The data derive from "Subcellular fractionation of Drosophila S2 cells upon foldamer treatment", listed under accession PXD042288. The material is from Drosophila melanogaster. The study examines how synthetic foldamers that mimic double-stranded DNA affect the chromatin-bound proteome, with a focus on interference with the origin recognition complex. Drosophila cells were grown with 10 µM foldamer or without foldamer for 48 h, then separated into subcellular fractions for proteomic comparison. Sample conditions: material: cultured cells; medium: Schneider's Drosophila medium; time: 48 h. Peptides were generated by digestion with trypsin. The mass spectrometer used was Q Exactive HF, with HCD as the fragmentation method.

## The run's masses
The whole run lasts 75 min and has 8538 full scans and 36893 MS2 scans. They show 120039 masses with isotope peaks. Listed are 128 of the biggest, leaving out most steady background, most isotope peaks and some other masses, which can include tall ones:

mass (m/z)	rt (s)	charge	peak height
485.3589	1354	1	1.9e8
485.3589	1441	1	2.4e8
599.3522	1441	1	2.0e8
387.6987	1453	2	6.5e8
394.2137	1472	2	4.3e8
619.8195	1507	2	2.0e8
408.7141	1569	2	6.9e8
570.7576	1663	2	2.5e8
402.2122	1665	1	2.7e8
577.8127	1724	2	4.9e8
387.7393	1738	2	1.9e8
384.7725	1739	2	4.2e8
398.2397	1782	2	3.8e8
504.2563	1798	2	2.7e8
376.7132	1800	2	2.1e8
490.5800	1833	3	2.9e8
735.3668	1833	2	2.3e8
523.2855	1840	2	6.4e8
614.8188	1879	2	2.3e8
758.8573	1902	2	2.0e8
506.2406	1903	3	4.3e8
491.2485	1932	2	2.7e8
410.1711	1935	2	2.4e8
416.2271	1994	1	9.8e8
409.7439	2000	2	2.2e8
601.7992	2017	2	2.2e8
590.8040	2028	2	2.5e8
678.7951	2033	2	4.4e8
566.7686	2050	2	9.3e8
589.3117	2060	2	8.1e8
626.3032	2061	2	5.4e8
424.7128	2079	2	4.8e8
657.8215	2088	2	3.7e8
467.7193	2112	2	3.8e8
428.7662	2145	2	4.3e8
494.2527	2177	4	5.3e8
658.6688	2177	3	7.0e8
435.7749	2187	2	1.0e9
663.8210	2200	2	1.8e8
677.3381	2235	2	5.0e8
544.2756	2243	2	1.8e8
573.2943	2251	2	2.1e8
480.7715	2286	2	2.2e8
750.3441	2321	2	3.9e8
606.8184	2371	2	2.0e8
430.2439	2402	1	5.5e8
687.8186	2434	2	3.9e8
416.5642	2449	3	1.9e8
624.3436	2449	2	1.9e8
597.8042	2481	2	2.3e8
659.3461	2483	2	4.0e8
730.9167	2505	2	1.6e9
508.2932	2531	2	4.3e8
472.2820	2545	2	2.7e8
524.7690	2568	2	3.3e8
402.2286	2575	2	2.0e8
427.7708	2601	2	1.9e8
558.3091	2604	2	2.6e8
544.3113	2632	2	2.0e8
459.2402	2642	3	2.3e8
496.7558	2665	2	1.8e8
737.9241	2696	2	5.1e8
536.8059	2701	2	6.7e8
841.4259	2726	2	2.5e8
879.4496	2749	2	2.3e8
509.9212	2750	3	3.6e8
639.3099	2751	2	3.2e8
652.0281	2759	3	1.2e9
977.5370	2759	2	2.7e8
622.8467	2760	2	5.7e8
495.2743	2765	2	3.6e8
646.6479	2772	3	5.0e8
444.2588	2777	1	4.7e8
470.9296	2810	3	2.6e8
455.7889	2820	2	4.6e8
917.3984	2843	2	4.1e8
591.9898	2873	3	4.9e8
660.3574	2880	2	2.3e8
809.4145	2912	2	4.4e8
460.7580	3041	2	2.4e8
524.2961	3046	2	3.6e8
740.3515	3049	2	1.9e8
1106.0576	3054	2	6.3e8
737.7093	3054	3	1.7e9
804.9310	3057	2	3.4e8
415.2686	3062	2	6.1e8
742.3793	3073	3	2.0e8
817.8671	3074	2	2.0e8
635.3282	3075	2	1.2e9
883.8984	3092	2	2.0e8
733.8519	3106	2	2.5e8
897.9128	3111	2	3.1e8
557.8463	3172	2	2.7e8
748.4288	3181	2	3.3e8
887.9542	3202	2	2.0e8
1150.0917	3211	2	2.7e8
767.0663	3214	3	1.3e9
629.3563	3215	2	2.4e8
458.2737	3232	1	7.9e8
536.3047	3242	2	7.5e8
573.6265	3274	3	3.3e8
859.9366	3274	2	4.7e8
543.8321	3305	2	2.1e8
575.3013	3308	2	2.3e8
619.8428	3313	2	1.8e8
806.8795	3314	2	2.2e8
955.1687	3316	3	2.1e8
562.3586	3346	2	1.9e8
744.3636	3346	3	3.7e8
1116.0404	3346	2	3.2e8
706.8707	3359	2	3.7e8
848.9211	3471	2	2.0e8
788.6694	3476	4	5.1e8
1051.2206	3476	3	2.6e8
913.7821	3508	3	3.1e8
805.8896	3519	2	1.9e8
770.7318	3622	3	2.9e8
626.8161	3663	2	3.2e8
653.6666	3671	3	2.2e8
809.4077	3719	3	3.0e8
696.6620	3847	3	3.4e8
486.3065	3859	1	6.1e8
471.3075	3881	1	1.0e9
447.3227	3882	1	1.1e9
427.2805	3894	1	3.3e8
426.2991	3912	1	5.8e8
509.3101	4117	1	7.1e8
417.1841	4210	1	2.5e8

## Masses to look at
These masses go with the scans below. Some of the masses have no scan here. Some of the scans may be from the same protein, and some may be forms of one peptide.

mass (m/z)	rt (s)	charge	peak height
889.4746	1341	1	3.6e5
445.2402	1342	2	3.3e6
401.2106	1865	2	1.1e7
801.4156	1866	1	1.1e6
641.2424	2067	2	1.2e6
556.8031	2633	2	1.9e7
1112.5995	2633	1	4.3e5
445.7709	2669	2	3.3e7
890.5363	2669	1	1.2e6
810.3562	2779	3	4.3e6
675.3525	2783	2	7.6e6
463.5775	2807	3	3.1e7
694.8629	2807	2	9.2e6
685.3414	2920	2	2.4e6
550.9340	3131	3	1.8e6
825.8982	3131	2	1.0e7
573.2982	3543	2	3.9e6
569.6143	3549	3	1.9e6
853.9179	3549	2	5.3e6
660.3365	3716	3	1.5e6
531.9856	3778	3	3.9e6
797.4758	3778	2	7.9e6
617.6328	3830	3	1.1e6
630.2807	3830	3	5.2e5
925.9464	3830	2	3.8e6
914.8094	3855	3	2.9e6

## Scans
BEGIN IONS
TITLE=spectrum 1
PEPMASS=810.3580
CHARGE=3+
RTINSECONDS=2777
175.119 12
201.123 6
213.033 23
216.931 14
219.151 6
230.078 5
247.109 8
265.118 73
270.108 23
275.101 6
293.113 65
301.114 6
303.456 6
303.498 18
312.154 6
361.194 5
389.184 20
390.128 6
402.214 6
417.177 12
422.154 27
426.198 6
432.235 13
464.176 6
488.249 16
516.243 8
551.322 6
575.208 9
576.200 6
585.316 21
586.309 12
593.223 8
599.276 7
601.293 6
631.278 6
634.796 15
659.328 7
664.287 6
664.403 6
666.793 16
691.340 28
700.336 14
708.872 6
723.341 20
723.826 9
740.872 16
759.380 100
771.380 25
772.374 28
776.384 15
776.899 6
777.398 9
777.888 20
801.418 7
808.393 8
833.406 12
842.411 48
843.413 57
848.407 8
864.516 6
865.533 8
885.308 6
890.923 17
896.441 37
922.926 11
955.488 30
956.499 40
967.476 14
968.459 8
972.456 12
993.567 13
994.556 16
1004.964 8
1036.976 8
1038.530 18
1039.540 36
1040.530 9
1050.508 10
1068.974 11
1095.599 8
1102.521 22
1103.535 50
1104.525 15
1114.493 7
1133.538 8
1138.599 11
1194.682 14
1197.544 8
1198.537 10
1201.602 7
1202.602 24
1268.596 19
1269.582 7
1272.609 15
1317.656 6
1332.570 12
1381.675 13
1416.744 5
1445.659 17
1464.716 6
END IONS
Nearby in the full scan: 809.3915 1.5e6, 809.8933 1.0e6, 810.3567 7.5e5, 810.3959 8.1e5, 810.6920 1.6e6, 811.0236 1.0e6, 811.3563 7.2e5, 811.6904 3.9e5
Assigned peaks: 175.119 is y1, 265.118 is a2, 275.101 is b2-18, 293.113 is b2, 301.114 is int DNA, 361.194 is y2, 422.154 is b3, 432.235 is y3, 464.176 is int YDNA, 599.276 is y10-64(2+), 631.278 is y10(2+), 634.796 is y11-64(2+), 666.793 is y11(2+), 691.340 is y12-64(2+), 723.341 is y12(2+), 759.380 is y6, 808.393 is y14(2+), 890.923 is y16-64(2+), 896.441 is y7, 922.926 is y16(2+), 967.476 is y8, 1036.976 is y18-64(2+), 1050.508 is y9-64, 1068.974 is y18(2+), 1114.493 is y9, 1197.544 is y10-64, 1198.537 is y10-64+i, 1332.570 is y11, 1381.675 is y12-64, 1445.659 is y12
Best candidate: YEEYDNAVLAM[+15.9949]M[+15.9949]AHPTEAWR
Chance of being right: 99%
Close rivals: n/a
Protein: Clathrin heavy chain (Chc, P29742)

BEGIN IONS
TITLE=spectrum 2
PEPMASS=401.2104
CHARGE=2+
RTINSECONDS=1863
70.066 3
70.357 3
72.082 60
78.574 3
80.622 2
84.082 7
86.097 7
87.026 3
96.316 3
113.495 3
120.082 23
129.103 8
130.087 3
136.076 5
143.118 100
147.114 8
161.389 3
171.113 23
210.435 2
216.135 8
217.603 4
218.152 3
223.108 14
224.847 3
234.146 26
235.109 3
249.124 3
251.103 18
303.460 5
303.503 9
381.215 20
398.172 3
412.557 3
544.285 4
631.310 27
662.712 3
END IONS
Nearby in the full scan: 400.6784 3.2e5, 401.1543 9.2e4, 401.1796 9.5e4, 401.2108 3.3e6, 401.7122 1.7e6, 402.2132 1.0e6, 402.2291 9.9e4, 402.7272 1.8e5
Assigned peaks: 72.082 is immonium V, 84.082 is immonium K-17, 120.082 is immonium F, 129.103 is y1-18, 130.087 is y1-17, 136.076 is immonium Y, 143.118 is a2, 147.114 is y1, 171.113 is b2, 216.135 is y2-18, 223.108 is int SY-28, 234.146 is y2, 235.109 is int FS, 251.103 is int SY, 381.215 is y3, 398.172 is int SYF, 544.285 is y4, 631.310 is y5
Best candidate: AVSYFSK
Chance of being right: 99%
Close rivals: n/a
Protein: Clathrin heavy chain (Chc, P29742)

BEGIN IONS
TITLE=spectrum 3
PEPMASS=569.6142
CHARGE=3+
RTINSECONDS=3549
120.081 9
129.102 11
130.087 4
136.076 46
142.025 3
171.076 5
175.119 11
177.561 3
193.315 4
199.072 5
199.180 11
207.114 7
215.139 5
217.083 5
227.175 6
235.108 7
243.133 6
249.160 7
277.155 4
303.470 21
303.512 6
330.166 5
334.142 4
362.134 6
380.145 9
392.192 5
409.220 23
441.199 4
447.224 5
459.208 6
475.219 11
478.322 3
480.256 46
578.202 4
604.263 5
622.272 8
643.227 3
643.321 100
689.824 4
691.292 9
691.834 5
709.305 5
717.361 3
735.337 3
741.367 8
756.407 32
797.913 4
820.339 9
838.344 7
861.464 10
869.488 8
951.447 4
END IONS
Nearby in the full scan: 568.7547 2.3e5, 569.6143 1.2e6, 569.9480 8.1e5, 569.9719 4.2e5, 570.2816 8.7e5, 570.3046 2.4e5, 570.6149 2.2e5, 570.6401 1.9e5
Assigned peaks: 136.076 is immonium Y, 175.119 is y1, 199.072 is b2-18, 199.180 is int LI-28, 207.114 is int YA-28, 215.139 is int IE-28, 217.083 is b2, 227.175 is int LI, 235.108 is int YA, 243.133 is int IE, 249.160 is int YI-28, 277.155 is int YI, 330.166 is int IES, 362.134 is b3-18, 380.145 is b3, 392.192 is y3-17, 409.220 is y3, 459.208 is int IESE, 475.219 is b4-18, 480.256 is y4, 604.263 is b5-18, 622.272 is b5, 643.321 is y5, 691.292 is b6-18, 709.305 is b6, 756.407 is y6, 820.339 is b7-18, 838.344 is b7, 869.488 is y7
Best candidate: ESYIESELIYAYAR
Chance of being right: 99%
Close rivals: n/a
Protein: Clathrin heavy chain (Chc, P29742)

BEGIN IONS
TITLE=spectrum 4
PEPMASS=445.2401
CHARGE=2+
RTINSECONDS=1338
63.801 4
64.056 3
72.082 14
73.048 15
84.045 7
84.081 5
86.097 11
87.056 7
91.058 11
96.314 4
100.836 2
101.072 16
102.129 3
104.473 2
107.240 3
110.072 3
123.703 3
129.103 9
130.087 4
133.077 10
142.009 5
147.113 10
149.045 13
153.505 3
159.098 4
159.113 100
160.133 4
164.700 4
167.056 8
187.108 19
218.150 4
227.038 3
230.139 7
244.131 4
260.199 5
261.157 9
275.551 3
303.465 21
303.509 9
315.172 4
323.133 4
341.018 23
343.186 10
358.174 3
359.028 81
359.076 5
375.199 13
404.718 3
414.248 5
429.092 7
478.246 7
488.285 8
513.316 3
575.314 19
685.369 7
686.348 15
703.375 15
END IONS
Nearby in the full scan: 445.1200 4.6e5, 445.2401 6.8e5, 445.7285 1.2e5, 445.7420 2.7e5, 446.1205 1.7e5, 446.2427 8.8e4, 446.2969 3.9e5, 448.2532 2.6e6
Assigned peaks: 72.082 is immonium V, 84.045 is immonium Q-17, 84.081 is immonium K-17, 86.097 is immonium L/I, 87.056 is immonium N, 101.072 is immonium Q, 129.103 is y1-18, 130.087 is y1-17, 147.113 is y1, 159.113 is a2, 187.108 is b2, 244.131 is y2-17, 261.157 is y2, 315.172 is b3, 343.186 is y6-18(2+), 358.174 is y3-17, 375.199 is y3, 488.285 is y4, 575.314 is y5, 685.369 is y6-18, 686.348 is y6-17, 703.375 is y6
Best candidate: SVQSLNNK
Chance of being right: 99%
Close rivals: n/a
Protein: Clathrin heavy chain (Chc, P29742)

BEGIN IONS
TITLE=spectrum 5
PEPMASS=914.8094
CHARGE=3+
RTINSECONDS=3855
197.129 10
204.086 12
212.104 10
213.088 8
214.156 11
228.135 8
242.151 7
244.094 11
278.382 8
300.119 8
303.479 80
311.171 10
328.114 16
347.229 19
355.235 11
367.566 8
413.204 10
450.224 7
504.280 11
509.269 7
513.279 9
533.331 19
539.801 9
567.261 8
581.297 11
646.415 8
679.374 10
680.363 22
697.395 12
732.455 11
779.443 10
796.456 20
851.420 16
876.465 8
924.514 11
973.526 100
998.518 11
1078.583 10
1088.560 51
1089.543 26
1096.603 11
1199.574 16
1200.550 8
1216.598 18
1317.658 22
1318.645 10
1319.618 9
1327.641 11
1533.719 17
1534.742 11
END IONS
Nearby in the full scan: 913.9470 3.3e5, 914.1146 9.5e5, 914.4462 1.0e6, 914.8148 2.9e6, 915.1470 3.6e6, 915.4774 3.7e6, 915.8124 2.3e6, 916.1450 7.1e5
Assigned peaks: 213.088 is int DP, 214.156 is a2, 228.135 is int QV, 242.151 is b2, 244.094 is int DQ, 328.114 is int DPD, 347.229 is y3, 355.235 is b3, 533.331 is y5, 581.297 is b5-17, 646.415 is y6, 679.374 is b6-18, 680.363 is b6-17, 697.395 is b6, 779.443 is b7-17, 796.456 is b7, 876.465 is y8, 924.514 is b8, 973.526 is y9, 1078.583 is b10-18, 1088.560 is y10, 1096.603 is b10, 1199.574 is y11-17, 1216.598 is y11, 1317.658 is y12, 1533.719 is y14
Best candidate: QLIDQVVQTALSETQDPDDISVTVK
Chance of being right: 99%
Close rivals: n/a
Protein: Clathrin heavy chain (Chc, P29742)

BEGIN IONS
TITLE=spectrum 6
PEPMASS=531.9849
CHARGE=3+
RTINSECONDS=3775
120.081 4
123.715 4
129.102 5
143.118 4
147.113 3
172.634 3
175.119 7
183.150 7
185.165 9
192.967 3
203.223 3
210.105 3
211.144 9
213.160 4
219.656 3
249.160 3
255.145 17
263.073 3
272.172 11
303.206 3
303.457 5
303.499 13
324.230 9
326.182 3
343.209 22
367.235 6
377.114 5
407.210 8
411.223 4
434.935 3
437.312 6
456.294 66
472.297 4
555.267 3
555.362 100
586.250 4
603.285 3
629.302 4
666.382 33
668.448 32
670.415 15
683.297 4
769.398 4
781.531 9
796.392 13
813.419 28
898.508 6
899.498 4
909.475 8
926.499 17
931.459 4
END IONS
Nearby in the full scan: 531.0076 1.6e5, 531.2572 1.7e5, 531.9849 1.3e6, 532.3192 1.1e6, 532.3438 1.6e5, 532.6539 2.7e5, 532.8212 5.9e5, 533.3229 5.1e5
Assigned peaks: 175.119 is y1, 183.150 is a2, 185.165 is int LV-28, 211.144 is b2, 213.160 is int LV, 255.145 is y2-17, 272.172 is y2, 324.230 is b3, 326.182 is y3-17, 343.209 is y3, 377.114 is int NDM[+15.9949], 437.312 is b4, 456.294 is y4, 555.362 is y5, 666.382 is b6, 668.448 is y6, 781.531 is y7, 796.392 is b7-17, 813.419 is b7, 898.508 is a8, 909.475 is b8-17, 926.499 is b8
Best candidate: PLLLNDM[+15.9949]LLVLAPR
Chance of being right: 99%
Close rivals: n/a
Protein: Clathrin heavy chain (Chc, P29742)

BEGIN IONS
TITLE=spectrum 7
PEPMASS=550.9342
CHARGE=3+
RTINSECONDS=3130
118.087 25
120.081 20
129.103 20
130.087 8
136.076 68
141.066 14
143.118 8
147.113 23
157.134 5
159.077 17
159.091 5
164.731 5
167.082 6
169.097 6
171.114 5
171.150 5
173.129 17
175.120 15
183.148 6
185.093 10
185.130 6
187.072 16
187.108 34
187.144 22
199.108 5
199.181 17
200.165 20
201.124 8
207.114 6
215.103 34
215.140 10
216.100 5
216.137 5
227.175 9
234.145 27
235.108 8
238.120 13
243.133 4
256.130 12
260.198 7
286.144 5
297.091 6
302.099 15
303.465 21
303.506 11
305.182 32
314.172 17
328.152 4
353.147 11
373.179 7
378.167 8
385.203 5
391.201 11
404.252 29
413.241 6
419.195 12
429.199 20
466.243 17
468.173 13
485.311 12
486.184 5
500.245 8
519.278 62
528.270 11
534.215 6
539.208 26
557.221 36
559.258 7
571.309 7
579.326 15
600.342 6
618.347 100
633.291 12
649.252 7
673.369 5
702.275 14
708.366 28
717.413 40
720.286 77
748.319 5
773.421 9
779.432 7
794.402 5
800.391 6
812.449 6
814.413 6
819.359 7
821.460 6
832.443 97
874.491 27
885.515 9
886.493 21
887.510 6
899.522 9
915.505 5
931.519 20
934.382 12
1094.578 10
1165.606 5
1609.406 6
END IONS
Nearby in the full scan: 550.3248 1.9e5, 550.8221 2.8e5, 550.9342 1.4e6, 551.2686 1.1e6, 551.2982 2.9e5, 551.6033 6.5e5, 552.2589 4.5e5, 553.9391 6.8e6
Assigned peaks: 129.103 is y1-18, 130.087 is y1-17, 136.076 is immonium Y, 143.118 is int VA-28, 147.113 is y1, 159.077 is a2, 167.082 is int PS-18, 171.114 is int VA, 185.093 is int PS, 187.072 is b2, 187.108 is int VD-28, 207.114 is int AY-28, 215.103 is int VD, 216.137 is y2-18, 234.145 is y2, 235.108 is int AY, 238.120 is int PSA-18, 256.130 is int PSA, 302.099 is b3, 305.182 is y3, 314.172 is int VDV, 378.167 is int YVD, 404.252 is y4, 413.241 is int VDVV, 419.195 is int PSAY, 429.199 is int DVVD, 468.173 is b5-18, 486.184 is b5, 519.278 is y5, 539.208 is b6-18, 557.221 is b6, 600.342 is y6-18, 618.347 is y6, 633.291 is int PSAYVD, 702.275 is b7-18, 717.413 is y7, 720.286 is b7, 819.359 is b8, 832.443 is y8, 931.519 is y9, 934.382 is b9, 1094.578 is y10, 1165.606 is y11
Best candidate: ADDPSAYVDVVDVASK
Chance of being right: 99%
Close rivals: n/a
Protein: Clathrin heavy chain (Chc, P29742)
Probably mixed in: LSQLESATLEIYQR (3+, m/z 550.96): 175.120 is y1, 201.124 is b2, 466.243 is y3, 571.309 is b5, 579.326 is y4, 708.366 is y5

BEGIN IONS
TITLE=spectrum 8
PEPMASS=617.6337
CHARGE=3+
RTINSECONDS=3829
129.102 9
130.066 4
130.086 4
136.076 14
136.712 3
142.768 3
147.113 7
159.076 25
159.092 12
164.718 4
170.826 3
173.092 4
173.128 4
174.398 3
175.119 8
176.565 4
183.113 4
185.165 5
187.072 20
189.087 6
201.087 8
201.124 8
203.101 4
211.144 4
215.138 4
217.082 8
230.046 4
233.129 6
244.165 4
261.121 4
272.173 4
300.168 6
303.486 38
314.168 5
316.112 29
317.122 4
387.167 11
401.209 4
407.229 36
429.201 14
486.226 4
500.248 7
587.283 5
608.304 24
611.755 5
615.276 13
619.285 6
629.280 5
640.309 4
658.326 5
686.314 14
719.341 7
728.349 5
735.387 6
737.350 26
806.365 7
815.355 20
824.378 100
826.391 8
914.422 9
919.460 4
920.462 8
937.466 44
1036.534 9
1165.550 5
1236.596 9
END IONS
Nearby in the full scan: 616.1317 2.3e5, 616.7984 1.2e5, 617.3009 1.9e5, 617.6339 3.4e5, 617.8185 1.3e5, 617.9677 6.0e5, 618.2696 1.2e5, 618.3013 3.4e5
Assigned peaks: 129.102 is y1-18, 130.086 is y1-17, 136.076 is immonium Y, 147.113 is y1, 159.076 is a2, 159.092 is immonium W, 173.092 is int AE-28, 173.128 is int LS-28, 183.113 is int LS-18, 187.072 is b2, 189.087 is int SE-28, 201.087 is int AE, 201.124 is int LS, 217.082 is int SE, 316.112 is b3, 387.167 is int WAE, 407.229 is y3, 429.201 is b4, 500.248 is int AELW, 587.283 is a5, 608.304 is y5, 615.276 is b5, 686.314 is b6, 719.341 is y6-18, 737.350 is y6, 806.365 is y7-18, 815.355 is b7, 824.378 is y7, 914.422 is b8, 919.460 is y8-18, 937.466 is y8, 1036.534 is y9, 1236.596 is y11
Best candidate: DAELWAEVLSESNPYK
Chance of being right: 99%
Close rivals: n/a
Protein: Clathrin heavy chain (Chc, P29742)

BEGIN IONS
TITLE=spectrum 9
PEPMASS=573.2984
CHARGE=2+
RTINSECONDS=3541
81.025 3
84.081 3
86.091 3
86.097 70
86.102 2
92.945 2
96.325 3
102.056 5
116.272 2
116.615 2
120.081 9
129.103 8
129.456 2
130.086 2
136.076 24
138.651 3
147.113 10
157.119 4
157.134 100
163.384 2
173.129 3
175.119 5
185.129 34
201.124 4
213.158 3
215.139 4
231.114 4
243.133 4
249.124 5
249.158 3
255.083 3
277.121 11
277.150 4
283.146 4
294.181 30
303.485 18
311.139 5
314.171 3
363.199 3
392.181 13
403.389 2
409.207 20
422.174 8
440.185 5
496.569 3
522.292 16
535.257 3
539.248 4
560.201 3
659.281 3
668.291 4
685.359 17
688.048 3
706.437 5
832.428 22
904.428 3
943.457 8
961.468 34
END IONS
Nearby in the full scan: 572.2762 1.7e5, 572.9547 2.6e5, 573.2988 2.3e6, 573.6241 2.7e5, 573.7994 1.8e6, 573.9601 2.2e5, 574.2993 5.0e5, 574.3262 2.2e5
Assigned peaks: 84.081 is immonium K-17, 86.097 is immonium L/I, 102.056 is immonium E, 120.081 is immonium F, 129.103 is y1-18, 130.086 is y1-17, 136.076 is immonium Y, 147.113 is y1, 157.134 is a2, 185.129 is b2, 215.139 is int IE-28, 243.133 is int IE, 249.124 is int EF-28, 277.121 is int EF, 283.146 is int FY-28, 294.181 is y2, 311.139 is int FY, 314.171 is b3, 392.181 is y3-17, 409.207 is y3, 422.174 is int EFY-18, 440.185 is int EFY, 522.292 is y4, 539.248 is int FYLD, 685.359 is y5, 832.428 is y6, 943.457 is y7-18, 961.468 is y7
Best candidate: AIEFYLDFK
Chance of being right: 99%
Close rivals: n/a
Protein: Clathrin heavy chain (Chc, P29742)

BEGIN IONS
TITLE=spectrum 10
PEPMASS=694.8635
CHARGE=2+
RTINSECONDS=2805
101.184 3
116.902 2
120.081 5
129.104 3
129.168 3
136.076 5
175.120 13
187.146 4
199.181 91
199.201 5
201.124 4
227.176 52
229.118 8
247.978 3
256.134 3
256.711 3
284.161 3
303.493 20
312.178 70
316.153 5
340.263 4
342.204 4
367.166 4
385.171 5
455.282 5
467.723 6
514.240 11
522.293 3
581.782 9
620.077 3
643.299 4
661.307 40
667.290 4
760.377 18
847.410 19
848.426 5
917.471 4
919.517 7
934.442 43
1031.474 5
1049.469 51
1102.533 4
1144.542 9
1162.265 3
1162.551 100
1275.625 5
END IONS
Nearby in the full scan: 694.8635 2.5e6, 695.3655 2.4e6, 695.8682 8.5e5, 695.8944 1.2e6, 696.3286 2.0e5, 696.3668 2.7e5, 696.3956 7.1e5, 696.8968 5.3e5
Assigned peaks: 120.081 is immonium F, 175.120 is y1, 199.181 is a2, 201.124 is int LD-28, 227.176 is b2, 229.118 is int LD, 312.178 is y2, 316.153 is int LDS, 340.263 is b3, 342.204 is int ILD, 455.282 is b4, 467.723 is y8(2+), 514.240 is y4, 581.782 is y10(2+), 643.299 is y5-18, 661.307 is y5, 760.377 is y6, 847.410 is y7, 934.442 is y8, 1031.474 is y9-18, 1049.469 is y9, 1144.542 is y10-18, 1162.551 is y10, 1275.625 is y11
Best candidate: IILDSSVFSDHR
Chance of being right: 99%
Close rivals: n/a
Protein: Clathrin heavy chain (Chc, P29742)

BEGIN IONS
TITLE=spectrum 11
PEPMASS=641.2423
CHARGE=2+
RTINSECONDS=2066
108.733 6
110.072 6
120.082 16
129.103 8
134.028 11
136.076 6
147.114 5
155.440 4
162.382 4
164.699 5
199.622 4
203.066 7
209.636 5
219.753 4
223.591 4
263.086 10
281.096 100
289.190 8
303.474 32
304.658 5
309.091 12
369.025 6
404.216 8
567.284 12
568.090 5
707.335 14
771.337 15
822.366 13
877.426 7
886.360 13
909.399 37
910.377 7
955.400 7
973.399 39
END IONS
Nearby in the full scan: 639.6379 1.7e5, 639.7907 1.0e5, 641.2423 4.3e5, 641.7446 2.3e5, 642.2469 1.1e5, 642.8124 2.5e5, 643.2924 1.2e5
Assigned peaks: 120.082 is immonium F, 129.103 is y1-18, 134.028 is a1, 136.076 is immonium Y, 147.114 is y1, 203.066 is int SD, 281.096 is a2, 289.190 is y3, 309.091 is b2, 404.216 is y4, 567.284 is y5, 707.335 is y7-64, 771.337 is y7, 822.366 is y8-64, 886.360 is y8, 909.399 is y9-64, 955.400 is y9-18, 973.399 is y9
Best candidate: C[+58.0055]FSDGM[+15.9949]YDAAK
Chance of being right: 90%
Close rivals: n/a
Protein: Clathrin heavy chain (Chc, P29742)

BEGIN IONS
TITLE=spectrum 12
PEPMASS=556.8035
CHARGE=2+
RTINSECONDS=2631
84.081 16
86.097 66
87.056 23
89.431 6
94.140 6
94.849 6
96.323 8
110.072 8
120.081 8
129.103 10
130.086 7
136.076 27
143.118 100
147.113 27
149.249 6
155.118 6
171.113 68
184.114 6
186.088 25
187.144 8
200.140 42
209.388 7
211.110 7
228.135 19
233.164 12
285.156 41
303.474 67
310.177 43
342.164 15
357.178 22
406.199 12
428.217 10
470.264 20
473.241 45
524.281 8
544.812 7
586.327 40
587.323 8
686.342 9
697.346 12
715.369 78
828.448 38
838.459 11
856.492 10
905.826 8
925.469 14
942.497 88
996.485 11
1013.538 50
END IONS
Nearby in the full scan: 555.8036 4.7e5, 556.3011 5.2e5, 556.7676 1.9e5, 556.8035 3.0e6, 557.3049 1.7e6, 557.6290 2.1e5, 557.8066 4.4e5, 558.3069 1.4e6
Assigned peaks: 84.081 is immonium K-17, 86.097 is immonium L/I, 87.056 is immonium N, 129.103 is y1-18, 130.086 is y1-17, 136.076 is immonium Y, 143.118 is a2, 147.113 is y1, 171.113 is b2, 186.088 is int AN, 200.140 is int NI-28, 228.135 is int NI, 285.156 is b3, 310.177 is y2, 357.178 is int NIE, 406.199 is int ELY, 428.217 is int ANIE, 470.264 is int NIEL, 473.241 is y3, 586.327 is y4, 715.369 is y5, 828.448 is y6, 925.469 is y7-17, 942.497 is y7, 1013.538 is y8
Best candidate: VANIELYYK
Chance of being right: 99%
Close rivals: n/a
Protein: Clathrin heavy chain (Chc, P29742)

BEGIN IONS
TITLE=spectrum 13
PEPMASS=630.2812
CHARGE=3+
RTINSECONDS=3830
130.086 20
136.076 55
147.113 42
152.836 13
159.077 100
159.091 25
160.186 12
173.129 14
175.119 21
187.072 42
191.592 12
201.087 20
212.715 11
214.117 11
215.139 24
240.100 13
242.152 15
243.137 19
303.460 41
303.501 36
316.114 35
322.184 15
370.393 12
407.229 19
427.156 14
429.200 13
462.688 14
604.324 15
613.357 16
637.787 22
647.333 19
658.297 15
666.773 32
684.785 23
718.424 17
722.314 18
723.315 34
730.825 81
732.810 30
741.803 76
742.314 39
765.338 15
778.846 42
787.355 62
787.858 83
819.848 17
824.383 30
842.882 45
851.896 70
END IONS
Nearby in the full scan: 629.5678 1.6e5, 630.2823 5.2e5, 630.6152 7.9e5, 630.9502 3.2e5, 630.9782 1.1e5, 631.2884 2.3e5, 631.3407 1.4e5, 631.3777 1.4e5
Assigned peaks: 130.086 is y1-17, 136.076 is immonium Y, 147.113 is y1, 159.077 is a2, 159.091 is immonium W, 187.072 is b2, 201.087 is int AE, 215.139 is int EL-28, 243.137 is int EL, 316.114 is b3, 407.229 is y3, 429.200 is b4, 637.787 is y11(2+), 722.314 is y12-17(2+), 730.825 is y12(2+), 778.846 is y13-17(2+), 787.355 is y13(2+), 787.858 is y13(2+)+i, 824.383 is y7, 842.882 is y14-18(2+), 851.896 is y14(2+)
Best candidate: DAELWAEVLSESNPYK plus a calcium ion in place of two protons (+37.947 Da), site not determined
Chance of being right: 40%
Close rivals: another sequence or form, probability 60%
Protein: Clathrin heavy chain (Chc, P29742), if the peptide is right

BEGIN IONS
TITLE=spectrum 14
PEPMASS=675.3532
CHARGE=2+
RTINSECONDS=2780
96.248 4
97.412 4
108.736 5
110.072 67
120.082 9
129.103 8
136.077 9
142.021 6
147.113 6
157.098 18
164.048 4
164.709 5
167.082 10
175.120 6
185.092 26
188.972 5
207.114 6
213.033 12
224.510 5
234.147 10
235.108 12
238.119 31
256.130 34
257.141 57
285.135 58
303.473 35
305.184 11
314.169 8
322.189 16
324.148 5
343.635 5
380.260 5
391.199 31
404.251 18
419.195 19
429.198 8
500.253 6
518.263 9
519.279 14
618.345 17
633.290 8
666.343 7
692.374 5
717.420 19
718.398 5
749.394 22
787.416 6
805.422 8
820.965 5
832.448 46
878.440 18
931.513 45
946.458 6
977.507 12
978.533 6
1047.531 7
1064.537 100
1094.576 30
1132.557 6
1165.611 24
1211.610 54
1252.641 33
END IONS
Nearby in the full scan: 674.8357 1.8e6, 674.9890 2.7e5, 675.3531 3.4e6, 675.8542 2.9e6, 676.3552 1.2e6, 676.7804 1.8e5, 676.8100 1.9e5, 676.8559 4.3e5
Against scan 7, this peptide measures about 301.09 Da lighter. The peaks in common include that scan's y4, y5, y6, y7, y8, y9, y10 and y11. Moved by the same mass: that scan's b5 to 185.092 (b2 here), b6 to 256.130 (b3 here), b7 to 419.195 (b4 here), b8 to 518.263 (b5 here), b9 to 633.290 (b6 here).
Assigned peaks: 129.103 is y1-18, 136.077 is immonium Y, 147.113 is y1, 157.098 is a2, 167.082 is b2-18, 185.092 is b2, 207.114 is int AY-28, 234.147 is y2, 235.108 is int AY, 238.119 is b3-18, 256.130 is b3, 305.184 is y3, 314.169 is int VDV, 391.199 is a4, 404.251 is y4, 419.195 is b4, 429.198 is int DVVD, 500.253 is b5-18, 518.263 is b5, 519.279 is y5, 618.345 is y6, 633.290 is b6, 666.343 is prec-18(2+), 717.420 is y7, 832.448 is y8, 931.513 is y9, 946.458 is b9, 1094.576 is y10, 1165.611 is y11, 1252.641 is y12
Best candidate: PSAYVDVVDVASK
Chance of being right: 99%
Close rivals: n/a
Protein: Clathrin heavy chain (Chc, P29742)

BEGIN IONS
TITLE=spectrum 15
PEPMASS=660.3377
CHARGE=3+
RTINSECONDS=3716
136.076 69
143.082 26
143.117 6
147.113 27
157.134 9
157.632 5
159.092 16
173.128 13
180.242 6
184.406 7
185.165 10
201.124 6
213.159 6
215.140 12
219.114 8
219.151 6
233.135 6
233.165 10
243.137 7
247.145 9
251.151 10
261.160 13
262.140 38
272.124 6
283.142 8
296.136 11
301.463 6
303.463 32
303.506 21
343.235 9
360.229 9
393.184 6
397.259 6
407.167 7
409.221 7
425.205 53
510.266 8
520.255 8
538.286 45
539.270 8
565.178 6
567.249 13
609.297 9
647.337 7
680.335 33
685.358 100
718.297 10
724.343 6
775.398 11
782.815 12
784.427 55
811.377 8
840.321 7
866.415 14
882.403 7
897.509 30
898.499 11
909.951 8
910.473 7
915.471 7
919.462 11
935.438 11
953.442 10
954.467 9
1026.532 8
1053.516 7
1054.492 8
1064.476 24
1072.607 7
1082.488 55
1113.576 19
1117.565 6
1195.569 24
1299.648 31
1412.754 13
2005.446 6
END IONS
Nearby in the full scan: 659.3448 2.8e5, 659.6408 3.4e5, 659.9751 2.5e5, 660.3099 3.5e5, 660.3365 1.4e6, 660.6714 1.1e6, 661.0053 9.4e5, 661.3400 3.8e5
Assigned peaks: 136.076 is immonium Y, 143.082 is b2, 147.113 is y1, 159.092 is immonium W, 185.165 is int LV-28, 213.159 is int LV, 233.165 is int FL-28, 247.145 is int VF, 251.151 is int HL, 261.160 is int FL, 262.140 is y2, 272.124 is b3, 296.136 is int SAH, 360.229 is int LVF, 409.221 is int SAHL, 425.205 is y3, 538.286 is y4, 567.249 is b6, 680.335 is b7, 685.358 is y5, 775.398 is y12(2+), 784.427 is y6, 866.415 is b8, 897.509 is y7, 909.951 is y15-18(2+), 935.438 is b9-18, 953.442 is b9, 954.467 is y16(2+), 1026.532 is y8, 1054.492 is a10, 1064.476 is b10-18, 1082.488 is b10, 1113.576 is y9, 1195.569 is b11, 1299.648 is y10, 1412.754 is y11
Best candidate: AAESAHLWSELVFLYDK
Chance of being right: 99%
Close rivals: n/a
Protein: Clathrin heavy chain (Chc, P29742)

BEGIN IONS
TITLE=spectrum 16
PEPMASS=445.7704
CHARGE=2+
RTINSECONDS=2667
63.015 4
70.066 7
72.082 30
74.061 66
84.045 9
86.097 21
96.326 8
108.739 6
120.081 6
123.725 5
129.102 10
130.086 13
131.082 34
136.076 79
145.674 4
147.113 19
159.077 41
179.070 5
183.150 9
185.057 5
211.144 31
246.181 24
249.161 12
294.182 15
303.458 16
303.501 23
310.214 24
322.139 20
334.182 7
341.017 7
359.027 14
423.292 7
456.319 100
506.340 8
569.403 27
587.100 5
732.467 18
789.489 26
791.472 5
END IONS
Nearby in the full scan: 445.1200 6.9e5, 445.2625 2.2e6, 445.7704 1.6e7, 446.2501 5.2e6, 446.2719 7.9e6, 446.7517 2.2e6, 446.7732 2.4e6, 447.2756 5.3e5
Assigned peaks: 70.066 is immonium P, 72.082 is immonium V, 74.061 is a1, 86.097 is immonium L/I, 129.102 is y1-18, 130.086 is y1-17, 131.082 is a2, 136.076 is immonium Y, 147.113 is y1, 159.077 is b2, 183.150 is int LP-28, 211.144 is int LP, 246.181 is y2, 310.214 is int PLV, 322.139 is b3, 456.319 is y4, 569.403 is y5, 732.467 is y6, 789.489 is y7
Best candidate: TGYLPLVK
Chance of being right: 99%
Close rivals: n/a
Protein: Clathrin heavy chain (Chc, P29742)

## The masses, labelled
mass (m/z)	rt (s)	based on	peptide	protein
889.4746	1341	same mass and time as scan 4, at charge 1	SVQSLNNK	Chc
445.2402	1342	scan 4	SVQSLNNK	Chc
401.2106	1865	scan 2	AVSYFSK	Chc
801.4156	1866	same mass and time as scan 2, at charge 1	AVSYFSK	Chc
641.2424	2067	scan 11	C[+58.0055]FSDGM[+15.9949]YDAAK	Chc
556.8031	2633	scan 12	VANIELYYK	Chc
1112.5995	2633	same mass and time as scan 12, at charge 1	VANIELYYK	Chc
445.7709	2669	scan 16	TGYLPLVK	Chc
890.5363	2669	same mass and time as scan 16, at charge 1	TGYLPLVK	Chc
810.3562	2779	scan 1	YEEYDNAVLAM[+15.9949]M[+15.9949]AHPTEAWR	Chc
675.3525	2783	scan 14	PSAYVDVVDVASK	Chc
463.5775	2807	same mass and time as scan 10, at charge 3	IILDSSVFSDHR	Chc
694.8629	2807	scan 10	IILDSSVFSDHR	Chc
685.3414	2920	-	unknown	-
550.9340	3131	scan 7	ADDPSAYVDVVDVASK	Chc
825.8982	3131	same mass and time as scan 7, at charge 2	ADDPSAYVDVVDVASK	Chc
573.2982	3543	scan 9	AIEFYLDFK	Chc
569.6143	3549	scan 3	ESYIESELIYAYAR	Chc
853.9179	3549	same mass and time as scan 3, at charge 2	ESYIESELIYAYAR	Chc
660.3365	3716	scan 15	AAESAHLWSELVFLYDK	Chc
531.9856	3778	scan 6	PLLLNDM[+15.9949]LLVLAPR	Chc
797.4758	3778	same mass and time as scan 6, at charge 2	PLLLNDM[+15.9949]LLVLAPR	Chc
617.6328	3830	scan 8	DAELWAEVLSESNPYK	Chc
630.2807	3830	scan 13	DAELWAEVLSESNPYK with a calcium ion in place of two protons (+37.947 Da); the site is not settled (only a guess)	Chc, if the peptide is right
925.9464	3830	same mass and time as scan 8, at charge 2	DAELWAEVLSESNPYK	Chc
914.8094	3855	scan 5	QLIDQVVQTALSETQDPDDISVTVK	Chc

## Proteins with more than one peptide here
- Scans 1, 2, 3, 4, 5, 6, 7, 8, 9, 10, 11, 12, 14, 15 and 16: 15 peptides of Clathrin heavy chain (Chc, P29742). These scans cover residues 953-968, 970-994, 1012-1023, 1132-1147, 1167-1180, 1206-1216, 1352-1388, 1399-1430, 1436-1450 and 1455-1462 of its 1678 residues. Scan 13 may belong here too.